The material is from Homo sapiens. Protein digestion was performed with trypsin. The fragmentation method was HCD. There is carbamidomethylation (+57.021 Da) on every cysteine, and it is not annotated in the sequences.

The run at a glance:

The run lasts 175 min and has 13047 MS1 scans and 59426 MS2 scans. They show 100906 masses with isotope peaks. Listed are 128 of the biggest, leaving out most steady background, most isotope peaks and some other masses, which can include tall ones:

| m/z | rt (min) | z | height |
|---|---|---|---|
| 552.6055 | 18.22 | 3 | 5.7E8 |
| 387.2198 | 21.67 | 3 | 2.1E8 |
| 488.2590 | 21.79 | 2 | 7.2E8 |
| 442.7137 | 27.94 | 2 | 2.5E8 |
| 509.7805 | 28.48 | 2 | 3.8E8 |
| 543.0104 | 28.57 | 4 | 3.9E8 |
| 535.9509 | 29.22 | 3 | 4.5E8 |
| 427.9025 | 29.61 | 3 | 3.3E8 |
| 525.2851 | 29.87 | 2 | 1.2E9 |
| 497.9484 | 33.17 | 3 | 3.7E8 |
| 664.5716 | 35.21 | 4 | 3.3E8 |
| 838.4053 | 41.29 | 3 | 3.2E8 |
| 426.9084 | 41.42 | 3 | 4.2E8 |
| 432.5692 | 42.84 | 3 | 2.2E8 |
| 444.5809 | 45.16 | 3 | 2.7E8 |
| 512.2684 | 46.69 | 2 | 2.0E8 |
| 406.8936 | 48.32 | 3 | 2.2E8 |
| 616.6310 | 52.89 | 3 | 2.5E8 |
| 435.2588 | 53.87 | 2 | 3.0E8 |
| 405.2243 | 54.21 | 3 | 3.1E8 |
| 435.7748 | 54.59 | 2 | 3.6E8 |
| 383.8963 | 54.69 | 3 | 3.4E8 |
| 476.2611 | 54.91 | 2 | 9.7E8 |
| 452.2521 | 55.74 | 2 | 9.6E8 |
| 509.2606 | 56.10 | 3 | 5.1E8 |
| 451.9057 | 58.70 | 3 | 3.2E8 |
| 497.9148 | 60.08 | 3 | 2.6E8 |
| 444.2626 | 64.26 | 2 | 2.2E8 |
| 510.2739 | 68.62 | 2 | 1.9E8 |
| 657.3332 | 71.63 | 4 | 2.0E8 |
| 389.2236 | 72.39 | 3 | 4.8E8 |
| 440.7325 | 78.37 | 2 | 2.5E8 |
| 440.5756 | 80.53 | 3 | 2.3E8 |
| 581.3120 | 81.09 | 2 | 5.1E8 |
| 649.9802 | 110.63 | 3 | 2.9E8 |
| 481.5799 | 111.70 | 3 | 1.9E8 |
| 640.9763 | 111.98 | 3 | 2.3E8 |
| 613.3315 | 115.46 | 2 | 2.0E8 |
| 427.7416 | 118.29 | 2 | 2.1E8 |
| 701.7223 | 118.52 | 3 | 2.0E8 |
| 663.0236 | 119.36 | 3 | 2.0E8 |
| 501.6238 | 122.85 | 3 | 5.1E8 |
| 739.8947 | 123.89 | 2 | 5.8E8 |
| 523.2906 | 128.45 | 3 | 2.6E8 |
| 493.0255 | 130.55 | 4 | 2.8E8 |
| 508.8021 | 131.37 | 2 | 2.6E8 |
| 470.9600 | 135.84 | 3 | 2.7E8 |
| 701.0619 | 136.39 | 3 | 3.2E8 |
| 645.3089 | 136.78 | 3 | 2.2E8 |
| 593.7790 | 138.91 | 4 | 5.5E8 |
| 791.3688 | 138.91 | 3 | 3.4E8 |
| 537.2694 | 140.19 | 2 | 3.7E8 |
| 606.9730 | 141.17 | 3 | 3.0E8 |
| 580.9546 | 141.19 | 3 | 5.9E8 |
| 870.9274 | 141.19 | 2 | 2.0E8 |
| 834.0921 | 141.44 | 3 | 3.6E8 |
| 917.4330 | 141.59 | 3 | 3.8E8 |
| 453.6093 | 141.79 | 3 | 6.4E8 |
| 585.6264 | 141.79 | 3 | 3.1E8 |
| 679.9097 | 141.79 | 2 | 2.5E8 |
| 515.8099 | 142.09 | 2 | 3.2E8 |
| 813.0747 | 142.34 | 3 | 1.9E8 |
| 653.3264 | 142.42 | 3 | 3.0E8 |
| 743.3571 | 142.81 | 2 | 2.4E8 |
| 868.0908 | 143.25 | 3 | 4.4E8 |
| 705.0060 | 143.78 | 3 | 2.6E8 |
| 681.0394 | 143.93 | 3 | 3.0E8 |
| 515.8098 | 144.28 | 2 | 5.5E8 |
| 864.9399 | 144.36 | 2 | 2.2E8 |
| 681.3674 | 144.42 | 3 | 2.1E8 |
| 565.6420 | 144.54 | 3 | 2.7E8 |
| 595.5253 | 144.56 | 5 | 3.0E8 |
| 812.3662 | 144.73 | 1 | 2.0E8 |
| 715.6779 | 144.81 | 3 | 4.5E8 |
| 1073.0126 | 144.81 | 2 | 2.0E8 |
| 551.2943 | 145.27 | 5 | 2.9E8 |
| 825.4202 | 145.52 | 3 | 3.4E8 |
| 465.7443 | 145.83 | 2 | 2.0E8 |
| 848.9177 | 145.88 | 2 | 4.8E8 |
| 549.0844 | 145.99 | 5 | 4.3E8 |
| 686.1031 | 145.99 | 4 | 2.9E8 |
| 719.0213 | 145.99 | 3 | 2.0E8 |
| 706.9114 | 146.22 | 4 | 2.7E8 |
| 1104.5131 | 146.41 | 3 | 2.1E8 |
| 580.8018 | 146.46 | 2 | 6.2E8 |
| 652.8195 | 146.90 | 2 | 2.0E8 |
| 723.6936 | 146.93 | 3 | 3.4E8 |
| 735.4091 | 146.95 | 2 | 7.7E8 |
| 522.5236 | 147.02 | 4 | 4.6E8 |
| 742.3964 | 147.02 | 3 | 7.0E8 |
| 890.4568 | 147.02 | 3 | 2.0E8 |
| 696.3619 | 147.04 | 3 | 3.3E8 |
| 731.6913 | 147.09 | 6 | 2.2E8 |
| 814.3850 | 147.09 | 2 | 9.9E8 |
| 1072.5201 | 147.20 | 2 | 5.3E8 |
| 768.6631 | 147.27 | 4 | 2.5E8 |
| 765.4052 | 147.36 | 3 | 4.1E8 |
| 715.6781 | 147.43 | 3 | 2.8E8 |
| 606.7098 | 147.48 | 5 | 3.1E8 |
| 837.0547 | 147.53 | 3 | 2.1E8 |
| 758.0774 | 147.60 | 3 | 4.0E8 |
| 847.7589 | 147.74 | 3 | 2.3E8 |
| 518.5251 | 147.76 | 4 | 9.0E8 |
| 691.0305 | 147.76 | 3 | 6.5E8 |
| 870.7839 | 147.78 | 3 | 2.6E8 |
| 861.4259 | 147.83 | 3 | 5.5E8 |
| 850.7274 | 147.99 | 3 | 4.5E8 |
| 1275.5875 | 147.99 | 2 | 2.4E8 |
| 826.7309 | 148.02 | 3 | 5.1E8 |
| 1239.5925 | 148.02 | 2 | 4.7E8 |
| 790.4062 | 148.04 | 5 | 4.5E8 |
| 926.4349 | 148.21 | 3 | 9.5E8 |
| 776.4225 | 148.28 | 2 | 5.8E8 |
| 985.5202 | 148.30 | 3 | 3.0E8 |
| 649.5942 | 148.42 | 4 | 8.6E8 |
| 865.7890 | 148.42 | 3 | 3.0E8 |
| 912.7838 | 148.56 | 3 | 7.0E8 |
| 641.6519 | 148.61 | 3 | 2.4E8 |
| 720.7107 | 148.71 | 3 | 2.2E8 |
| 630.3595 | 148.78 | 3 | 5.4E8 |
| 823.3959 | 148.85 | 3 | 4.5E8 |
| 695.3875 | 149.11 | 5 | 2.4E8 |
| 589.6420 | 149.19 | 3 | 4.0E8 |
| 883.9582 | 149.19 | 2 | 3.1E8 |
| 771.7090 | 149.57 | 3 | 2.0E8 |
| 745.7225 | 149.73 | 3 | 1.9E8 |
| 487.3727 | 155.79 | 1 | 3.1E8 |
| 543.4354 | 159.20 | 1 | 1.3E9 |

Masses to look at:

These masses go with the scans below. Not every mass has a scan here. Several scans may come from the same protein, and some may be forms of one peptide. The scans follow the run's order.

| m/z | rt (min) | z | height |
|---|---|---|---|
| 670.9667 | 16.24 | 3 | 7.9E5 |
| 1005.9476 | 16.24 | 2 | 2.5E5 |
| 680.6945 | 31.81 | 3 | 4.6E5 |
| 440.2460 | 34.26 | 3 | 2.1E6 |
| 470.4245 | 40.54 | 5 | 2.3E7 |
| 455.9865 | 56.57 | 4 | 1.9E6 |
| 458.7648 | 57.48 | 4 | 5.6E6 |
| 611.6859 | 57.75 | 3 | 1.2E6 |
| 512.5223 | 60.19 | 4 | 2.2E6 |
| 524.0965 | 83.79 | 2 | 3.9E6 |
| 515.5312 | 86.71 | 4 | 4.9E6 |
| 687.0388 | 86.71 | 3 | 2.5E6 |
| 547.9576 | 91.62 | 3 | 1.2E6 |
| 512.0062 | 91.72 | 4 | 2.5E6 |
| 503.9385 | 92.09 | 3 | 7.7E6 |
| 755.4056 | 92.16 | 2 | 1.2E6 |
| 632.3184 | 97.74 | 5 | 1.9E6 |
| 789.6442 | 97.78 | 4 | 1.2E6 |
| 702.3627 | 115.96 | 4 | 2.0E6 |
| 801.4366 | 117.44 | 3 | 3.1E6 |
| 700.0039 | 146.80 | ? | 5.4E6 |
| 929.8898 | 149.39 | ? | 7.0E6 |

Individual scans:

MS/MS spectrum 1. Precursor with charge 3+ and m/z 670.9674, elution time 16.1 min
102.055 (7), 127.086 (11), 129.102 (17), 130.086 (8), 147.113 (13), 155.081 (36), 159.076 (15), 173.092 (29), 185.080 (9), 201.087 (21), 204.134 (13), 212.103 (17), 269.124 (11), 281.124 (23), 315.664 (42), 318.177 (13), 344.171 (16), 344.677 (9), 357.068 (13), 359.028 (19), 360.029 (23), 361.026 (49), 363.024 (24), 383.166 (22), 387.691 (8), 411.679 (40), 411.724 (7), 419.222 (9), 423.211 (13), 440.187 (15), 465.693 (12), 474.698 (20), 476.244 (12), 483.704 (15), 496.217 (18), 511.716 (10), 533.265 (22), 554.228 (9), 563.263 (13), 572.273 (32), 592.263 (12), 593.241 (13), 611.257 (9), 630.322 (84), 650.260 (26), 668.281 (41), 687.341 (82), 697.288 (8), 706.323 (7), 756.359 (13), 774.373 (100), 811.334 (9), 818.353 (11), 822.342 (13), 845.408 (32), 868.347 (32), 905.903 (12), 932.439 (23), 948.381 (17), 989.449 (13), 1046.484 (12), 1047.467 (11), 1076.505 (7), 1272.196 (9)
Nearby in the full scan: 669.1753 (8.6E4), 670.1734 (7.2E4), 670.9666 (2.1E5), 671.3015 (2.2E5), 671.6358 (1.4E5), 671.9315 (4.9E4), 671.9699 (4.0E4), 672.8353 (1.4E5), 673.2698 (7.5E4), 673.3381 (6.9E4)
Top candidate: AEPGGGGGGGGGGPGGSASGPGGTGGGK 99%
Fragment annotation: y_10 = 774.37 | y_8 = 630.32 | y_9 = 687.34 | y_8++ = 315.66 | int(PG) = 155.08 | y_15++ = 572.27 | b_13 = 868.35 | y_11 = 845.41 | a_2 = 173.09 | y_12 = 932.44 | y_7 = 533.27 | int(PGGGGG) = 383.17 | b_2 = 201.09 | y_1-H2O = 129.10 | int(PGG) = 212.10 | y_9++ = 344.17 | int(SA) = 159.08 | y_4 = 318.18 | y_10-H2O = 756.36 | y_15-H2O++ = 563.26 | y_2 = 204.13 | y_13 = 989.45 | y_1 = 147.11 | y_11++ = 423.21 | y_14 = 1046.48 | y_6 = 476.24 | y_26++ = 905.90 | y_16-NH3++ = 592.26 | int(PG-CO) = 127.09 | int(PGGG) = 269.12 | y_5 = 419.22 | b_12 = 811.33 | y_1-NH3 = 130.09 | y_10++ = 387.69 | b_10 = 697.29 | imm E = 102.06 | y_20-NH3++ = 706.32

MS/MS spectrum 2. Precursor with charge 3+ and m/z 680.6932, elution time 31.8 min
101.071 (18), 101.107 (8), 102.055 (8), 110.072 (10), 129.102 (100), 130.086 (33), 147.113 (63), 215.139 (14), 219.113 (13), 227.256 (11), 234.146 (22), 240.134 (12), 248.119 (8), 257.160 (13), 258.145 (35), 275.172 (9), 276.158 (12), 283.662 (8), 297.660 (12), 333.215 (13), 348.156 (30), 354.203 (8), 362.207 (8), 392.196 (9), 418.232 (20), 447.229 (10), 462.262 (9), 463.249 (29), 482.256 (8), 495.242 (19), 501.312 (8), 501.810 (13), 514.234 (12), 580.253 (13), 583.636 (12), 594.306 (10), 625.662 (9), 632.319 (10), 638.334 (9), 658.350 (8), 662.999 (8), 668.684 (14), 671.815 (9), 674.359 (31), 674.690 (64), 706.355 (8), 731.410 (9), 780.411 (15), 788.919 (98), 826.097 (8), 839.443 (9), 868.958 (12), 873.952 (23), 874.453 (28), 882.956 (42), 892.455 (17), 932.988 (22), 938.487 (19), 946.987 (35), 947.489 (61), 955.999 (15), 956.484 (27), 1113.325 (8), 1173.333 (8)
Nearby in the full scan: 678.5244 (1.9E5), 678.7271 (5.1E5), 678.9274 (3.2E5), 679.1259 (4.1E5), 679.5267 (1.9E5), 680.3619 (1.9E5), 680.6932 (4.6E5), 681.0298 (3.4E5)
Top candidate: NRSHVLQQTQRLDTSQK as its M+1 isotope 99%
Fragment annotation: y_1-H2O = 129.10 | b_13++ = 788.92 | precursor-NH3+++ = 674.69 | y_1 = 147.11 | b_16++ iso1 = 947.49 | b_15++ = 882.96 | b_16++ = 946.99 | y_2-NH3 = 258.15 | y_1-NH3 = 130.09 | precursor-H2O+++ = 674.36 | y_4 = 463.25 | b_15-NH3++ = 874.45 | b_15-H2O++ = 873.95 | b_7++ = 418.23 | b_4 = 495.24 | b_16-NH3++ = 938.49 | imm Q = 101.07 | b_13-NH3++ = 780.41 | y_2-H2O = 257.16 | b_5++ = 297.66 | b_5 = 594.31 | imm H = 110.07 | y_2 = 275.17 | b_14++ = 839.44 | b_12++ = 731.41 | b_6++ = 354.20 | y_3 = 362.21 | imm K = 101.11 | b_8++ = 482.26

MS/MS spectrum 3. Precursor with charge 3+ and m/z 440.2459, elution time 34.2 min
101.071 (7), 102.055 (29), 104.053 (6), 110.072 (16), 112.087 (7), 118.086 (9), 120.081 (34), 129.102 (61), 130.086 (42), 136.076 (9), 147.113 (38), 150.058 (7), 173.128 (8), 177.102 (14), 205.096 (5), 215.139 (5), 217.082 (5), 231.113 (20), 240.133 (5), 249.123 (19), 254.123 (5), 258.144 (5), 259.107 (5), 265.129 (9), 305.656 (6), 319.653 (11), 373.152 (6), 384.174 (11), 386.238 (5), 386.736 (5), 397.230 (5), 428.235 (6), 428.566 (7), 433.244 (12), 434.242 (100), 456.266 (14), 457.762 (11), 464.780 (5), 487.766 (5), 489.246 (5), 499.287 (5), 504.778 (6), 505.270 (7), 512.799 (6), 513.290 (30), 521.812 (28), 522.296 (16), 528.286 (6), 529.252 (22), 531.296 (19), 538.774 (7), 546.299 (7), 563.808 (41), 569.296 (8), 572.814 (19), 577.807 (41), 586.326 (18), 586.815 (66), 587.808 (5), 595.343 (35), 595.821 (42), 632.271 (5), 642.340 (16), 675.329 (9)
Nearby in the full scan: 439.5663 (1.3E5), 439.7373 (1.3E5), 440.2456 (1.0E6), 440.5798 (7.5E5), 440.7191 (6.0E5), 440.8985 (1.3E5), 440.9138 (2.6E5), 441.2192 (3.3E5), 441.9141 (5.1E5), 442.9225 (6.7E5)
Top candidate: EFNRLIRNEK 99%
Fragment annotation: precursor-H2O+++ = 434.24 | b_9++ = 586.82 | y_1-H2O = 129.10 | y_1-NH3 = 130.09 | b_9-H2O++ = 577.81 | y_1 = 147.11 | y_9++ = 595.34 | imm F = 120.08 | b_8-H2O++ = 513.29 | a_1 = 102.06 | y_8++ = 521.81 | b_4-H2O = 529.25 | a_2 = 249.12 | b_8++ = 522.30 | b_5-H2O = 642.34 | b_7-H2O++ = 456.27 | b_4-H2O++ = 265.13 | y_4 = 546.30 | imm R-NH3 = 112.09 | y_8-H2O++ = 512.80 | y_4-H2O = 528.29 | b_3-H2O = 373.15 | y_2-H2O = 258.14 | y_9+++ = 397.23 | y_6++ = 386.74 | b_2-H2O = 259.11 | y_7++ = 464.78

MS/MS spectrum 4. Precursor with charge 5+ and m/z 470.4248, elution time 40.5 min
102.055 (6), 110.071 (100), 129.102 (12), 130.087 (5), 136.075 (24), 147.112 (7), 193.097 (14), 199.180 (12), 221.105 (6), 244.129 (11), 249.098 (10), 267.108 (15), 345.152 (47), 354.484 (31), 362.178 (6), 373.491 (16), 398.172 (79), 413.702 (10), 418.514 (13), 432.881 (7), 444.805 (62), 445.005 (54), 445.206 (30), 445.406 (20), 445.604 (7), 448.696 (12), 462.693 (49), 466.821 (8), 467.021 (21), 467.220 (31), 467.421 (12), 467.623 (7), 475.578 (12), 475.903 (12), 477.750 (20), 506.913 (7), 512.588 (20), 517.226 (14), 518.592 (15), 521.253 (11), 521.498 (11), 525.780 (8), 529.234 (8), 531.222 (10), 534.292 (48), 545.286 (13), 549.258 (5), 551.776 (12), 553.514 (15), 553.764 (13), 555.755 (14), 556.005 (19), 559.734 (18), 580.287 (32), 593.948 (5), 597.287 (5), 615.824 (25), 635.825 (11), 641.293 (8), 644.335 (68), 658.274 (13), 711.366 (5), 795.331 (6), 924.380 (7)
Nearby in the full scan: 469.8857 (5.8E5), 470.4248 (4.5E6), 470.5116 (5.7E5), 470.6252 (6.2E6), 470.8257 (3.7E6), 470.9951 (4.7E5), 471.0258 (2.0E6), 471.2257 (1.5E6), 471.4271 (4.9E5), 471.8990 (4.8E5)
Top candidate: no peptide assigned

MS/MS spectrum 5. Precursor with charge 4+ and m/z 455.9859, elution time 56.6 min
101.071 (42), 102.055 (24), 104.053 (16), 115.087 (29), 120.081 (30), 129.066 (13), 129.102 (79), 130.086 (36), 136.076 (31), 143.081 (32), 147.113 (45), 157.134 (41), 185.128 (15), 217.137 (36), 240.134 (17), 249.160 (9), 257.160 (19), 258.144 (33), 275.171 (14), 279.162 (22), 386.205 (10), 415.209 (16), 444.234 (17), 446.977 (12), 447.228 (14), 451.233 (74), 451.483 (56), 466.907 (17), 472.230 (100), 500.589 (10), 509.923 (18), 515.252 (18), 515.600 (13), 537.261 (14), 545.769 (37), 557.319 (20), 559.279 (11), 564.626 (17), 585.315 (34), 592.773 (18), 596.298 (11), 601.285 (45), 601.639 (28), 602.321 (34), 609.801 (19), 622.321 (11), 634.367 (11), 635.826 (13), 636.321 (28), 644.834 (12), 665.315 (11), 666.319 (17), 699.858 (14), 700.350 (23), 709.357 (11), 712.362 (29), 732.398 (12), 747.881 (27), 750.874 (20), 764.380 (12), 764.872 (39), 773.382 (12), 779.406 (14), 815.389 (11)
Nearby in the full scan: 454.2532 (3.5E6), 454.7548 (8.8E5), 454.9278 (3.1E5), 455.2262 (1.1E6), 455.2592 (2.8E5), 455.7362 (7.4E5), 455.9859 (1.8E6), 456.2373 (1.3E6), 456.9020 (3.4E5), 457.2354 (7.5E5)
Top candidate: QFRGLQCRIEQEQK as its M+1 isotope 99%
Fragment annotation: b_4-NH3 = 472.23 | y_1-H2O = 129.10 | precursor-H2O++++ = 451.23 | precursor-NH3++++ = 451.48 | y_9-NH3++ = 601.29 | y_1 = 147.11 | a_1 = 101.07 | b_12-NH3++ = 764.87 | y_8++ = 545.77 | y_1-NH3 = 130.09 | b_5-NH3 = 585.32 | y_2-NH3 = 258.14 | imm F = 120.08 | b_10-NH3++ = 636.32 | imm E = 102.06 | b_11-NH3++ = 700.35 | y_2-H2O = 257.16 | y_9++ = 609.80 | y_13+++ = 564.63 | b_3-NH3 = 415.21 | y_8-NH3++ = 537.26 | y_2 = 275.17 | b_11-H2O++ = 699.86 | y_12+++ = 515.60 | b_10-H2O++ = 635.83 | b_10++ = 644.83 | b_12-H2O++ = 764.38 | b_12++ = 773.38 | y_3-H2O = 386.21

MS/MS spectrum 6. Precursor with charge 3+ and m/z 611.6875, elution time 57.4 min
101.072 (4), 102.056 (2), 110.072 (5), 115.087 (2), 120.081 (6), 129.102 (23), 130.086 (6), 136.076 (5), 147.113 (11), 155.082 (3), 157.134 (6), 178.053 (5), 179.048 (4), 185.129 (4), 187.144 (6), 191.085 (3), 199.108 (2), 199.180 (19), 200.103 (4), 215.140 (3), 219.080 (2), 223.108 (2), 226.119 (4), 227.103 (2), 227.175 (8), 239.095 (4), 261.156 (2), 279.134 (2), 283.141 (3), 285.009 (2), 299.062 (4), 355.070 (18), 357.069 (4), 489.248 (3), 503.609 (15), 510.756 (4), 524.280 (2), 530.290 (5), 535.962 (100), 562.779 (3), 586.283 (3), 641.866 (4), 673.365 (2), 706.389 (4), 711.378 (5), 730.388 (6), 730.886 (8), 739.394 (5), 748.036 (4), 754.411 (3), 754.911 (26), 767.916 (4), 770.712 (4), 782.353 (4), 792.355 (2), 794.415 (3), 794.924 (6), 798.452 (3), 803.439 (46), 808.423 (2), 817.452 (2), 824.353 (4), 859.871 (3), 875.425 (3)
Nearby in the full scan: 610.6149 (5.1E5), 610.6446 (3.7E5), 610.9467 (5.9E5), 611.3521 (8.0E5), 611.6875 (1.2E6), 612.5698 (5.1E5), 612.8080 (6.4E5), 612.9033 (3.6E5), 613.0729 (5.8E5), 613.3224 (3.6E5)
Top candidate: ILPPEKEGGLPRQVGNK as its M+1 isotope 90%
Fragment annotation: y_15+++ = 535.96 | y_15++ = 803.44 | y_14++ = 754.91 | y_1-H2O = 129.10 | a_2 = 199.18 | y_14+++ = 503.61 | y_1 = 147.11 | b_2 = 227.18 | y_1-NH3 = 130.09 | y_15-NH3++ = 794.92 | imm Q = 101.07 | y_12++ = 641.87 | y_13++ = 706.39 | y_7 = 798.45 | imm E = 102.06 | y_2 = 261.16

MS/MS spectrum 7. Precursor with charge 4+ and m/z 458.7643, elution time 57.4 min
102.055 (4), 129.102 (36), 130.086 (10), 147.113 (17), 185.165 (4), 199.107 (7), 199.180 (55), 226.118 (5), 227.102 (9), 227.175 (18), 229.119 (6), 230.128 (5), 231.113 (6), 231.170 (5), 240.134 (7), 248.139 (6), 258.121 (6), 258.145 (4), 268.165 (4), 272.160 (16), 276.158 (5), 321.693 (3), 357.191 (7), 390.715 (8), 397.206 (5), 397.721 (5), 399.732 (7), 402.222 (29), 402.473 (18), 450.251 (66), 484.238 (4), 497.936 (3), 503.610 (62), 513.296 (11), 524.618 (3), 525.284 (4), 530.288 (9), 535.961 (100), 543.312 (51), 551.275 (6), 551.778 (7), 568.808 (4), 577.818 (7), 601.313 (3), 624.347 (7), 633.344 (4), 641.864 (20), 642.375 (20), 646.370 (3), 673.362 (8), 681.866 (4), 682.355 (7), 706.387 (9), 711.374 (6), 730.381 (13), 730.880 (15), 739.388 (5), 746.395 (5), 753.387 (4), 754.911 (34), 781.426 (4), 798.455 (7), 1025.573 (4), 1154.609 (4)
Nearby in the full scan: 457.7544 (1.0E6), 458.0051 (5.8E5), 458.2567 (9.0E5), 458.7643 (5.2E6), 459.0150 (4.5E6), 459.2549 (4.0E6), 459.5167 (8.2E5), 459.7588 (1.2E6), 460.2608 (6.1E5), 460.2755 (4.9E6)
Top candidate: ILPPEKEGGLPRQVGNK 99%
Fragment annotation: y_15+++ = 535.96 | y_14+++ = 503.61 | a_2 = 199.18 | y_1-H2O = 129.10 | y_14++ = 754.91 | y_15++++ = 402.22 | y_12++ = 641.86 | y_15++++ iso1 = 402.47 | b_2 = 227.18 | y_1 = 147.11 | y_10++ = 513.30 | y_1-NH3 = 130.09 | int(PE) = 227.10 | y_13++ = 706.39 | y_11++ = 577.82 | int(EK-H2O) = 240.13 | y_7 = 798.46 | int(PE-CO) = 199.11 | y_7++ = 399.73 | y_14-NH3++ = 746.40 | int(PEKE) = 484.24 | int(GLP) = 268.17 | int(EK) = 258.15 | y_11-H2O++ = 568.81 | y_7-NH3 = 781.43 | imm E = 102.06

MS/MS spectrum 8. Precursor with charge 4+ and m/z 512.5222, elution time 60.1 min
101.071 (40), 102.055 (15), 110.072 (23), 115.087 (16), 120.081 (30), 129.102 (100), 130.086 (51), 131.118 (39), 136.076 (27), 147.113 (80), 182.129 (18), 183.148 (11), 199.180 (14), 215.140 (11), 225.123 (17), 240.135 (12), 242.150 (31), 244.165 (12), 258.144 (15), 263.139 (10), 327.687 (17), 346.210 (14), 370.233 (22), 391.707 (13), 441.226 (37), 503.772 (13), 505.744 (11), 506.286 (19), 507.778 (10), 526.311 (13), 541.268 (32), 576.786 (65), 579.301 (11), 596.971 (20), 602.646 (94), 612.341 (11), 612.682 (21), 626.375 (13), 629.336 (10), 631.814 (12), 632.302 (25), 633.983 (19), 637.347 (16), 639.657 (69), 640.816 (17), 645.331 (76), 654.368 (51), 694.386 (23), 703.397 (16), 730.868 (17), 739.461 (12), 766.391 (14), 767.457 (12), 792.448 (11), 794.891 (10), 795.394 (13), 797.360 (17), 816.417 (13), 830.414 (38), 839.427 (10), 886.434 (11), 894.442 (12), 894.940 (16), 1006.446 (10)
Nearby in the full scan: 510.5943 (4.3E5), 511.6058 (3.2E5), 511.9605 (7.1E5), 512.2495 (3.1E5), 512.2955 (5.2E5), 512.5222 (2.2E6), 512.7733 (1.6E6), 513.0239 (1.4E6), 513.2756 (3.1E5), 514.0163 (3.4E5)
Top candidate: LQARGQLQAAESRYEAQK 99%
Fragment annotation: y_1-H2O = 129.10 | y_16+++ = 602.65 | y_1 = 147.11 | y_17+++ = 645.33 | y_10++ = 576.79 | b_6 = 654.37 | y_1-NH3 = 130.09 | imm Q = 101.07 | y_7++ = 441.23 | y_9++ = 541.27 | b_2 = 242.15 | imm Y = 136.08 | y_11-NH3++ = 632.30 | b_2-NH3 = 225.12 | b_6++ = 327.69 | y_11++ = 640.82 | b_6-NH3 = 637.35 | imm E = 102.06 | y_2-NH3 = 258.14 | y_3 = 346.21 | a_6 = 626.38 | b_5 = 526.31 | a_7 = 739.46 | y_11-H2O++ = 631.81 | b_7 = 767.46 | y_8++ = 505.74

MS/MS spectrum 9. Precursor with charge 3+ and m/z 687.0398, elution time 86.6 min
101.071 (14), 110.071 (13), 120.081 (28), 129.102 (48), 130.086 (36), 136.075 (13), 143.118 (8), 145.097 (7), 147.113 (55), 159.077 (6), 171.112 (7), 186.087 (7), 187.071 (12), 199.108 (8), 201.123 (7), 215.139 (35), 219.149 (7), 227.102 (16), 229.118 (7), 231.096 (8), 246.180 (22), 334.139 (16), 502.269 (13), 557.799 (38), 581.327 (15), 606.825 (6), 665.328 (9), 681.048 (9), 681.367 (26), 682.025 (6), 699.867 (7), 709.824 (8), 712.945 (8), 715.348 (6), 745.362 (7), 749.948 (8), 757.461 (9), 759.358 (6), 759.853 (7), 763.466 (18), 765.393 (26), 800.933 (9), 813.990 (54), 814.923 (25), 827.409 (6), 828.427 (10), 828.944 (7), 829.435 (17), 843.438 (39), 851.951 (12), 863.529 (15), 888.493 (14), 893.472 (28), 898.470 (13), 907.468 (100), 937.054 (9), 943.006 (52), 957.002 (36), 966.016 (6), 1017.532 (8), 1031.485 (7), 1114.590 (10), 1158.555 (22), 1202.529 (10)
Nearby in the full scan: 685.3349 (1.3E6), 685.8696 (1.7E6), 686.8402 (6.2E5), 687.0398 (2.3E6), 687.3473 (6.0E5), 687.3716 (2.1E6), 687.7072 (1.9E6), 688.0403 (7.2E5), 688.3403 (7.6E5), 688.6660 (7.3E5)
Top candidate: SGQIRNLESARVSMVGQVK 90%
Fragment annotation: b_17++ = 907.47 | y_1 = 147.11 | y_1-H2O = 129.10 | b_16++ = 843.44 | y_1-NH3 = 130.09 | b_18++ = 957.00 | b_14++ = 765.39 | precursor-NH3+++ = 681.37 | b_15++ = 814.92 | y_2 = 246.18 | y_11++ = 581.33 | imm Q = 101.07 | b_8 = 898.47 | y_15-NH3++ = 828.94 | b_13++ = 699.87 | b_11++ = 606.83

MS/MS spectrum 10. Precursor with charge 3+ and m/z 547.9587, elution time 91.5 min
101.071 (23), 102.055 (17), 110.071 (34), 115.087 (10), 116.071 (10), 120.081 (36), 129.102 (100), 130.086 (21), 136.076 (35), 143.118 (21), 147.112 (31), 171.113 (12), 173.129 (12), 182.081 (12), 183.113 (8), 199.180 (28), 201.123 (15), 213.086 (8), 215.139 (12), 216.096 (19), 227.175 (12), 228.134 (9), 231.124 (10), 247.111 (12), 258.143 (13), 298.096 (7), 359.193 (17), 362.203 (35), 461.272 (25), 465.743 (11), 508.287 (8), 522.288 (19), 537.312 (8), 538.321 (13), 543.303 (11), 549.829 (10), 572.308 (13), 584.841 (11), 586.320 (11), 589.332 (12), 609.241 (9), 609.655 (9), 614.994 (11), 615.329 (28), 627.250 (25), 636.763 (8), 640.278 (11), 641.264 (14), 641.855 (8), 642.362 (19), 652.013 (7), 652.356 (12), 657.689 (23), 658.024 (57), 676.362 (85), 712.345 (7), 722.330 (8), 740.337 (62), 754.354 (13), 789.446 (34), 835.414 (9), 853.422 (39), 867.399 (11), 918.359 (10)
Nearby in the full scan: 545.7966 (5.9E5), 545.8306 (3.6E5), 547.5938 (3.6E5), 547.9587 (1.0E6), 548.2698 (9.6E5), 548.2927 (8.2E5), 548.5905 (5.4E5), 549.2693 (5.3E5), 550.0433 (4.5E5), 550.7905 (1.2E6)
Top candidate: VCHTELLLSQVSQK 99%
Fragment annotation: y_1-H2O = 129.10 | y_6 = 676.36 | b_6 = 740.34 | b_7 = 853.42 | y_3 = 362.20 | y_7 = 789.45 | imm H = 110.07 | y_1 = 147.11 | b_5 = 627.25 | y_4 = 461.27 | imm Q = 101.07 | y_1-NH3 = 130.09 | imm E = 102.06 | y_5-NH3 = 572.31 | y_2-NH3 = 258.14 | y_5 = 589.33 | b_7-H2O = 835.41 | b_5-H2O = 609.24 | b_6-H2O = 722.33 | a_6 = 712.35

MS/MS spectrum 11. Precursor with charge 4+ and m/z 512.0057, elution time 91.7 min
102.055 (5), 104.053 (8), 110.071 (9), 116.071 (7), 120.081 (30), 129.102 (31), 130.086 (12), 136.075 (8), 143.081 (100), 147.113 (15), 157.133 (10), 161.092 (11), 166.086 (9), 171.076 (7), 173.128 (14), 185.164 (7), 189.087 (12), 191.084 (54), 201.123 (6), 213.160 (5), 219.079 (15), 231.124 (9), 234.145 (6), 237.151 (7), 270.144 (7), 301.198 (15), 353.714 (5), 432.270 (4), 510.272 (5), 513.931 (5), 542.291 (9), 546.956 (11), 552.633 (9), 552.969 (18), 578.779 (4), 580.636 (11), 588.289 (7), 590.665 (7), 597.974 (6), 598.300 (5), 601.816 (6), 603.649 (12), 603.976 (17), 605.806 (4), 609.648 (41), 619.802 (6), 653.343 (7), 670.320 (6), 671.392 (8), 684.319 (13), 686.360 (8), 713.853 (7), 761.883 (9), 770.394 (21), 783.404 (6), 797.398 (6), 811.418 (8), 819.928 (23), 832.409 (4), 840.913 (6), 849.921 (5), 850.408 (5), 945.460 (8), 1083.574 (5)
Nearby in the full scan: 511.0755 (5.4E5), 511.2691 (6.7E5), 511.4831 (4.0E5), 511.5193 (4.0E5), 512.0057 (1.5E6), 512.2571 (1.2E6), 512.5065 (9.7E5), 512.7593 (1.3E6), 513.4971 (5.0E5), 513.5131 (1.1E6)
Top candidate: SMSTVIRNPNGGFRMYSK 99%
Fragment annotation: a_2 = 191.08 | y_16+++ = 609.65 | y_1-H2O = 129.10 | imm F = 120.08 | y_14++ = 819.93 | y_13++ = 770.39 | y_1 = 147.11 | b_2 = 219.08 | y_1-NH3 = 130.09 | y_15+++ = 580.64 | y_14+++ = 546.96 | y_13-NH3++ = 761.88 | imm Y = 136.08 | imm M = 104.05 | y_14-NH3++ = 811.42 | y_8 = 945.46 | y_12++ = 713.85 | y_2 = 234.15 | y_13+++ = 513.93 | y_10++ = 578.78

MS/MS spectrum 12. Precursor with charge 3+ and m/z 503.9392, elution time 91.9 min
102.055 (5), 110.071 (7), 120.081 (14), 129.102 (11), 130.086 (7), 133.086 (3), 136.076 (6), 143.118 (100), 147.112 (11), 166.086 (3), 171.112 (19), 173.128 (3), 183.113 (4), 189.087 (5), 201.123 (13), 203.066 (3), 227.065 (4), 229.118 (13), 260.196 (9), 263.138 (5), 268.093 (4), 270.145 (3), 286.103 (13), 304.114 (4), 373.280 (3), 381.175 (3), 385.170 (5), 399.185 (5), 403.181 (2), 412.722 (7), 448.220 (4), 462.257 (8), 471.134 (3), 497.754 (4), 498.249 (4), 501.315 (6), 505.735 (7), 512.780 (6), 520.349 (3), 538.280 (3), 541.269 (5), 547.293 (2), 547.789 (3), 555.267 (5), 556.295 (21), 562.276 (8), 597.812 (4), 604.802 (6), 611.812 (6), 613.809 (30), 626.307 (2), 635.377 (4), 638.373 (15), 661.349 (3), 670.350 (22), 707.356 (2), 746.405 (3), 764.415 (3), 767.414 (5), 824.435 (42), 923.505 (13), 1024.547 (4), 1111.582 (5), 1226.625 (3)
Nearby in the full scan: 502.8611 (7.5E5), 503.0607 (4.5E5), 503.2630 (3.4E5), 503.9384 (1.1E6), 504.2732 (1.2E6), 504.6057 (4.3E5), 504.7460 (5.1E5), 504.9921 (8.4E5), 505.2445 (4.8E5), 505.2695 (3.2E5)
Top candidate: GIIDSTVGEHRQVV 99%
Fragment annotation: a_2 = 143.12 | y_7 = 824.44 | y_11++ = 613.81 | y_12++ = 670.35 | y_10++ = 556.30 | b_2 = 171.11 | y_5 = 638.37 | int(DST-H2O) = 286.10 | int(ID) = 229.12 | int(TV) = 201.12 | y_8 = 923.51 | y_8++ = 462.26 | imm H = 110.07 | y_7++ = 412.72 | y_4 = 501.32 | y_9++ = 512.78 | y_11-H2O++ = 604.80 | imm E = 102.06 | y_10 = 1111.58 | y_6 = 767.41 | int(ST) = 189.09 | int(DST) = 304.11 | int(TV-H2O) = 183.11 | y_9 = 1024.55 | int(TV-CO) = 173.13 | y_12-H2O++ = 661.35 | int(DS) = 203.07 | int(DSTV) = 403.18 | y_10-H2O++ = 547.29

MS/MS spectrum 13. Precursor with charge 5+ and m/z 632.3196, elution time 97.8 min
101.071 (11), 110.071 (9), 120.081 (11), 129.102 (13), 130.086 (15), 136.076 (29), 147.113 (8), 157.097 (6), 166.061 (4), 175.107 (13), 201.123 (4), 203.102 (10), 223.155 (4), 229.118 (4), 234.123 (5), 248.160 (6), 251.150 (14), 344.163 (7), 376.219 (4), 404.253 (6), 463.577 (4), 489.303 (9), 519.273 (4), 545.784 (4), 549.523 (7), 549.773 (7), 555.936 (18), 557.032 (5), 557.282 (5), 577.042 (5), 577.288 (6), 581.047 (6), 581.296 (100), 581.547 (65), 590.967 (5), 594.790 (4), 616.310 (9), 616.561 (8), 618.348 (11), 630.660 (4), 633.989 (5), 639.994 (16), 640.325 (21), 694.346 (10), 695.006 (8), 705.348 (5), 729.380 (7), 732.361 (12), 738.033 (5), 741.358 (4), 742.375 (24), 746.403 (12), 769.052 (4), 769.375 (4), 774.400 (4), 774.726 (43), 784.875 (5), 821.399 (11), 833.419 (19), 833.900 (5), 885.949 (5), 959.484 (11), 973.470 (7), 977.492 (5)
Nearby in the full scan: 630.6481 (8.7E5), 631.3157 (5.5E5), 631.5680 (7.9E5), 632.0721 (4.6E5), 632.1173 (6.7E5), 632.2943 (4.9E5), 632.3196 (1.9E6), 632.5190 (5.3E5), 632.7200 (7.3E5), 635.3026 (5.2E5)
Top candidate: LHSQIRQLQHDREEFYNQSQELQTK as its M+2 isotope 85% / something unlisted 15%
Fragment annotation: imm Y = 136.08 | b_15+++ iso1 = 640.33 | b_15+++ = 639.99 | y_1-NH3 = 130.09 | b_2 = 251.15 | y_1-H2O = 129.10 | b_17+++ = 732.36 | y_6 = 746.40 | imm F = 120.08 | y_5 = 618.35 | imm Q = 101.07 | b_15++ = 959.48 | b_16+++ = 694.35 | y_4 = 489.30 | imm H = 110.07 | y_1 = 147.11 | y_6-NH3 = 729.38 | y_2 = 248.16 | b_14+++ = 590.97 | b_14++ = 885.95 | y_3 = 376.22 | a_2 = 223.16

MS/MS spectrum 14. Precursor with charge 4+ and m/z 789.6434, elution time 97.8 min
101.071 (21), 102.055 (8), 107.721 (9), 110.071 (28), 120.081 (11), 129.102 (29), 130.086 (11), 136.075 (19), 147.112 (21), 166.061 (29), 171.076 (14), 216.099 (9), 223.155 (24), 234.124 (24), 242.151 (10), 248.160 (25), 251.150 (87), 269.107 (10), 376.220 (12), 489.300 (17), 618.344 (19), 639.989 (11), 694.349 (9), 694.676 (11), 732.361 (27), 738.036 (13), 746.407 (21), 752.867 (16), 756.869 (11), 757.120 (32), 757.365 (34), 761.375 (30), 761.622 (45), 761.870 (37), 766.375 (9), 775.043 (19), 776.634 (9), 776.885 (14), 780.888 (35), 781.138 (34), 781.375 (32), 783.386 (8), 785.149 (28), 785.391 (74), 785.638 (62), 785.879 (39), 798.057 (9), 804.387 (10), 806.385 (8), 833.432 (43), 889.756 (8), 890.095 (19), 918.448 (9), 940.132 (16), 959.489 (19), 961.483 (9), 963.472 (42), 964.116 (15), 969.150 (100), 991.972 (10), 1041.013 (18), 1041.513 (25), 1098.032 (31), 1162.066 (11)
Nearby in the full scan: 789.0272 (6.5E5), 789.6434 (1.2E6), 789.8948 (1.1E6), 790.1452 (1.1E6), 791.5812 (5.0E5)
Top candidate: LHSQIRQLQHDREEFYNQSQELQTK 99%
Fragment annotation: y_23+++ = 969.15 | b_2 = 251.15 | precursor-NH3++++ = 785.39 | precursor-NH3++++ iso1 = 785.64 | y_24++++ iso1 = 761.62 | y_7 = 833.43 | y_24++++ iso2 = 761.87 | b_17++ = 1098.03 | y_24++++ = 761.38 | y_1-H2O = 129.10 | precursor-H2O++++ = 785.15 | imm H = 110.07 | b_17+++ = 732.36 | y_2 = 248.16 | b_16++ iso1 = 1041.51 | a_2 = 223.16 | y_1 = 147.11 | y_6 = 746.41 | imm Q = 101.07 | b_15++ = 959.49 | b_18+++ = 775.04 | imm Y = 136.08 | y_5 = 618.34 | b_21+++ iso1 = 890.10 | b_16++ = 1041.01 | y_4 = 489.30 | y_22+++ = 940.13 | y_3 = 376.22 | b_15+++ = 639.99 | imm F = 120.08 | b_18++ = 1162.07 | y_1-NH3 = 130.09 | int(QI) = 242.15 | b_16+++ = 694.35 | y_8 = 961.48 | int(SQ) = 216.10 | b_21+++ = 889.76 | imm E = 102.06

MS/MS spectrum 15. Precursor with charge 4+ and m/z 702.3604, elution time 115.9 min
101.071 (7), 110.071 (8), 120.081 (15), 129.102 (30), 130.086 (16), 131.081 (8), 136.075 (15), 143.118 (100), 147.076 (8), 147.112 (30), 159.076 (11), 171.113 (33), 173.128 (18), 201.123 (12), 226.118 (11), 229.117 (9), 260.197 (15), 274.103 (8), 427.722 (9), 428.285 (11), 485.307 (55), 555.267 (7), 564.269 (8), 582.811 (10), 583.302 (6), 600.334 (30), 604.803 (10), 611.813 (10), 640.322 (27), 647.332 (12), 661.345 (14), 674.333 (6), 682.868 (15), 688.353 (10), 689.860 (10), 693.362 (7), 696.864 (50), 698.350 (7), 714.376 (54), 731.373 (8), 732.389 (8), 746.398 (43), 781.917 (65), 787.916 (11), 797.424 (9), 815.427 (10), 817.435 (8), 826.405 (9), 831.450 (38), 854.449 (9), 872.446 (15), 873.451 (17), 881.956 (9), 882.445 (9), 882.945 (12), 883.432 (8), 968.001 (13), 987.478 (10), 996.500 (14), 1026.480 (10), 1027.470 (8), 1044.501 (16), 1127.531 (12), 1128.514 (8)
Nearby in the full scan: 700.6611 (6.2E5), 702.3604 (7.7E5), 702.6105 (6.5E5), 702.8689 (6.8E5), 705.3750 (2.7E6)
Top candidate: GIIDSTVGEHRQVVAVTGDGTNDGPALK 99%
Fragment annotation: a_2 = 143.12 | b_15++ = 781.92 | y_5 = 485.31 | y_7 = 714.38 | b_13++ = 696.86 | b_14++ = 746.40 | b_16++ = 831.45 | b_2 = 171.11 | y_1-H2O = 129.10 | y_1 = 147.11 | y_6 = 600.33 | int(TV-CO) = 173.13 | y_1-NH3 = 130.09 | y_11 = 1044.50 | y_2 = 260.20 | b_20++ = 996.50 | b_19++ = 968.00 | int(TV) = 201.12 | y_12-H2O = 1127.53 | b_12++ = 647.33 | y_4 = 428.29 | int(TG) = 159.08 | int(GPA) = 226.12 | y_8 = 815.43 | y_11-H2O = 1026.48 | b_13-NH3++ = 688.35 | y_10 = 987.48 | int(ID) = 229.12 | y_9-H2O++ = 427.72 | imm H = 110.07 | y_12-H2O++ = 564.27 | int(TGD) = 274.10 | int(TG-CO) = 131.08 | y_12-NH3 = 1128.51 | y_11-NH3 = 1027.47 | b_21+++ = 698.35 | imm Q = 101.07 | b_11++ = 583.30

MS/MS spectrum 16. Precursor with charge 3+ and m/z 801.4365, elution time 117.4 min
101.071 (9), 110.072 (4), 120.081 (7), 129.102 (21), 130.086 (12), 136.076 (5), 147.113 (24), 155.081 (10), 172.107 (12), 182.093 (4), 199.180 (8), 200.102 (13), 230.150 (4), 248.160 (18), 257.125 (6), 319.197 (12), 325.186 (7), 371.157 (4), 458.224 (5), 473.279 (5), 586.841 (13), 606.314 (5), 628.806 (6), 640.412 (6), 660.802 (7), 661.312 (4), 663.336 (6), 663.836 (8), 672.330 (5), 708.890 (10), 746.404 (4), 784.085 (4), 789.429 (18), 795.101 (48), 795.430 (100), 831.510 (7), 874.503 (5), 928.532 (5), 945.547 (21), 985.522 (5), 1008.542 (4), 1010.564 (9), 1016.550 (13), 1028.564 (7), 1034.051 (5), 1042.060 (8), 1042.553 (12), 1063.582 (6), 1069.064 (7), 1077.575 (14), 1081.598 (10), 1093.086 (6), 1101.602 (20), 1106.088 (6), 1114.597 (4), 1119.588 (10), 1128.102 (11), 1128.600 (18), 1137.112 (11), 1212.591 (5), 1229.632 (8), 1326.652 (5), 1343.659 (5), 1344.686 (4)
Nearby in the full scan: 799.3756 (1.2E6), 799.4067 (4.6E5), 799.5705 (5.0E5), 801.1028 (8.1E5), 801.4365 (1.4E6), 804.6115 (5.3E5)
Top candidate: QAGITVRMVTGDNINTARAIATK as its M+1 isotope 99%
Fragment annotation: precursor-NH3+++ = 795.43 | precursor-H2O+++ = 795.10 | y_1 = 147.11 | y_9 = 945.55 | y_1-H2O = 129.10 | y_21++ = 1101.60 | y_22-NH3++ = 1128.60 | y_2 = 248.16 | b_21++ = 1077.58 | y_11++ = 586.84 | y_19++ = 1016.55 | b_2 = 200.10 | b_20++ iso1 = 1042.55 | y_1-NH3 = 130.09 | a_2 = 172.11 | y_3 = 319.20 | b_22++ = 1128.10 | y_22++ = 1137.11 | b_22-NH3++ = 1119.59 | a_1 = 101.07 | b_20++ = 1042.06 | b_12 = 1229.63 | b_13-NH3++ = 663.84 | y_8 = 831.51 | b_21-NH3++ = 1069.06 | b_3 = 257.13 | y_21-NH3++ = 1093.09 | b_13-H2O++ = 663.34 | b_13-NH3 = 1326.65 | b_12-NH3 = 1212.59 | b_12-H2O++ = 606.31 | y_9-NH3 = 928.53 | b_13++ = 672.33 | b_19++ = 985.52 | y_9++ = 473.28 | b_13 = 1343.66 | b_11 = 1114.60 | b_2-H2O = 182.09 | y_2-H2O = 230.15

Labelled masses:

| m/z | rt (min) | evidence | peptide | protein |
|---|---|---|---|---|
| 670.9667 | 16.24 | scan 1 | AEPGGGGGGGGGGPGGSASGPGGTGGGK | GSK3A |
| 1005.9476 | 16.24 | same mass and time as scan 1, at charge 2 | AEPGGGGGGGGGGPGGSASGPGGTGGGK | GSK3A |
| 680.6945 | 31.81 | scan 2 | NRSHVLQQTQRLDTSQK as its M+1 isotope | TSC1 |
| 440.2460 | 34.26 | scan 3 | EFNRLIRNEK | ATP2B4 |
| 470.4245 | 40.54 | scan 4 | no label | - |
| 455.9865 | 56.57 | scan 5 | QFRGLQCRIEQEQK as its M+1 isotope | ATP2B4 |
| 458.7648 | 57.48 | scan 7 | ILPPEKEGGLPRQVGNK | ATP2B4 |
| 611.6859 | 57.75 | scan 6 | ILPPEKEGGLPRQVGNK as its M+1 isotope | ATP2B4 |
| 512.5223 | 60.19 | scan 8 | LQARGQLQAAESRYEAQK | TSC1 |
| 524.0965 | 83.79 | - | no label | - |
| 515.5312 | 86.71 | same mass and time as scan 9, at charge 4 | SGQIRNLESARVSMVGQVK | PPME1 |
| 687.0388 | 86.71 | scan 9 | SGQIRNLESARVSMVGQVK | PPME1 |
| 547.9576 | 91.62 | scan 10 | VCHTELLLSQVSQK | TSC1 |
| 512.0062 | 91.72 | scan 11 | SMSTVIRNPNGGFRMYSK | ATP2B4 |
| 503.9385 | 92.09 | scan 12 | GIIDSTVGEHRQVV | ATP2B4 |
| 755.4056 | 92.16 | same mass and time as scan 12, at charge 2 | GIIDSTVGEHRQVV | ATP2B4 |
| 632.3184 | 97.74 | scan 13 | LHSQIRQLQHDREEFYNQSQELQTK as its M+2 isotope | TSC1 |
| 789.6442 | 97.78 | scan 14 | LHSQIRQLQHDREEFYNQSQELQTK | TSC1 |
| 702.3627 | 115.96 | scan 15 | GIIDSTVGEHRQVVAVTGDGTNDGPALK | ATP2B4 |
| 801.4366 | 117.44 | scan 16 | QAGITVRMVTGDNINTARAIATK as its M+1 isotope | ATP2B4 |
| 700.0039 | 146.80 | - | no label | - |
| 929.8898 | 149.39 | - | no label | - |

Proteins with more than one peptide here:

- Scans 2, 8, 10, 13 and 14: 4 peptides of Hamartin (TSC1, Q92574). These scans cover residues 775-799, 821-834, 891-907 and 935-952 of its 1164 residues.
- Scans 3, 5, 6, 7, 11, 12, 15 and 16: 7 peptides of Plasma membrane calcium-transporting ATPase 4 (ATP2B4, P23634). These scans cover residues 176-189, 518-534, 574-591, 687-709, 726-735 and 767-794 of its 1241 residues.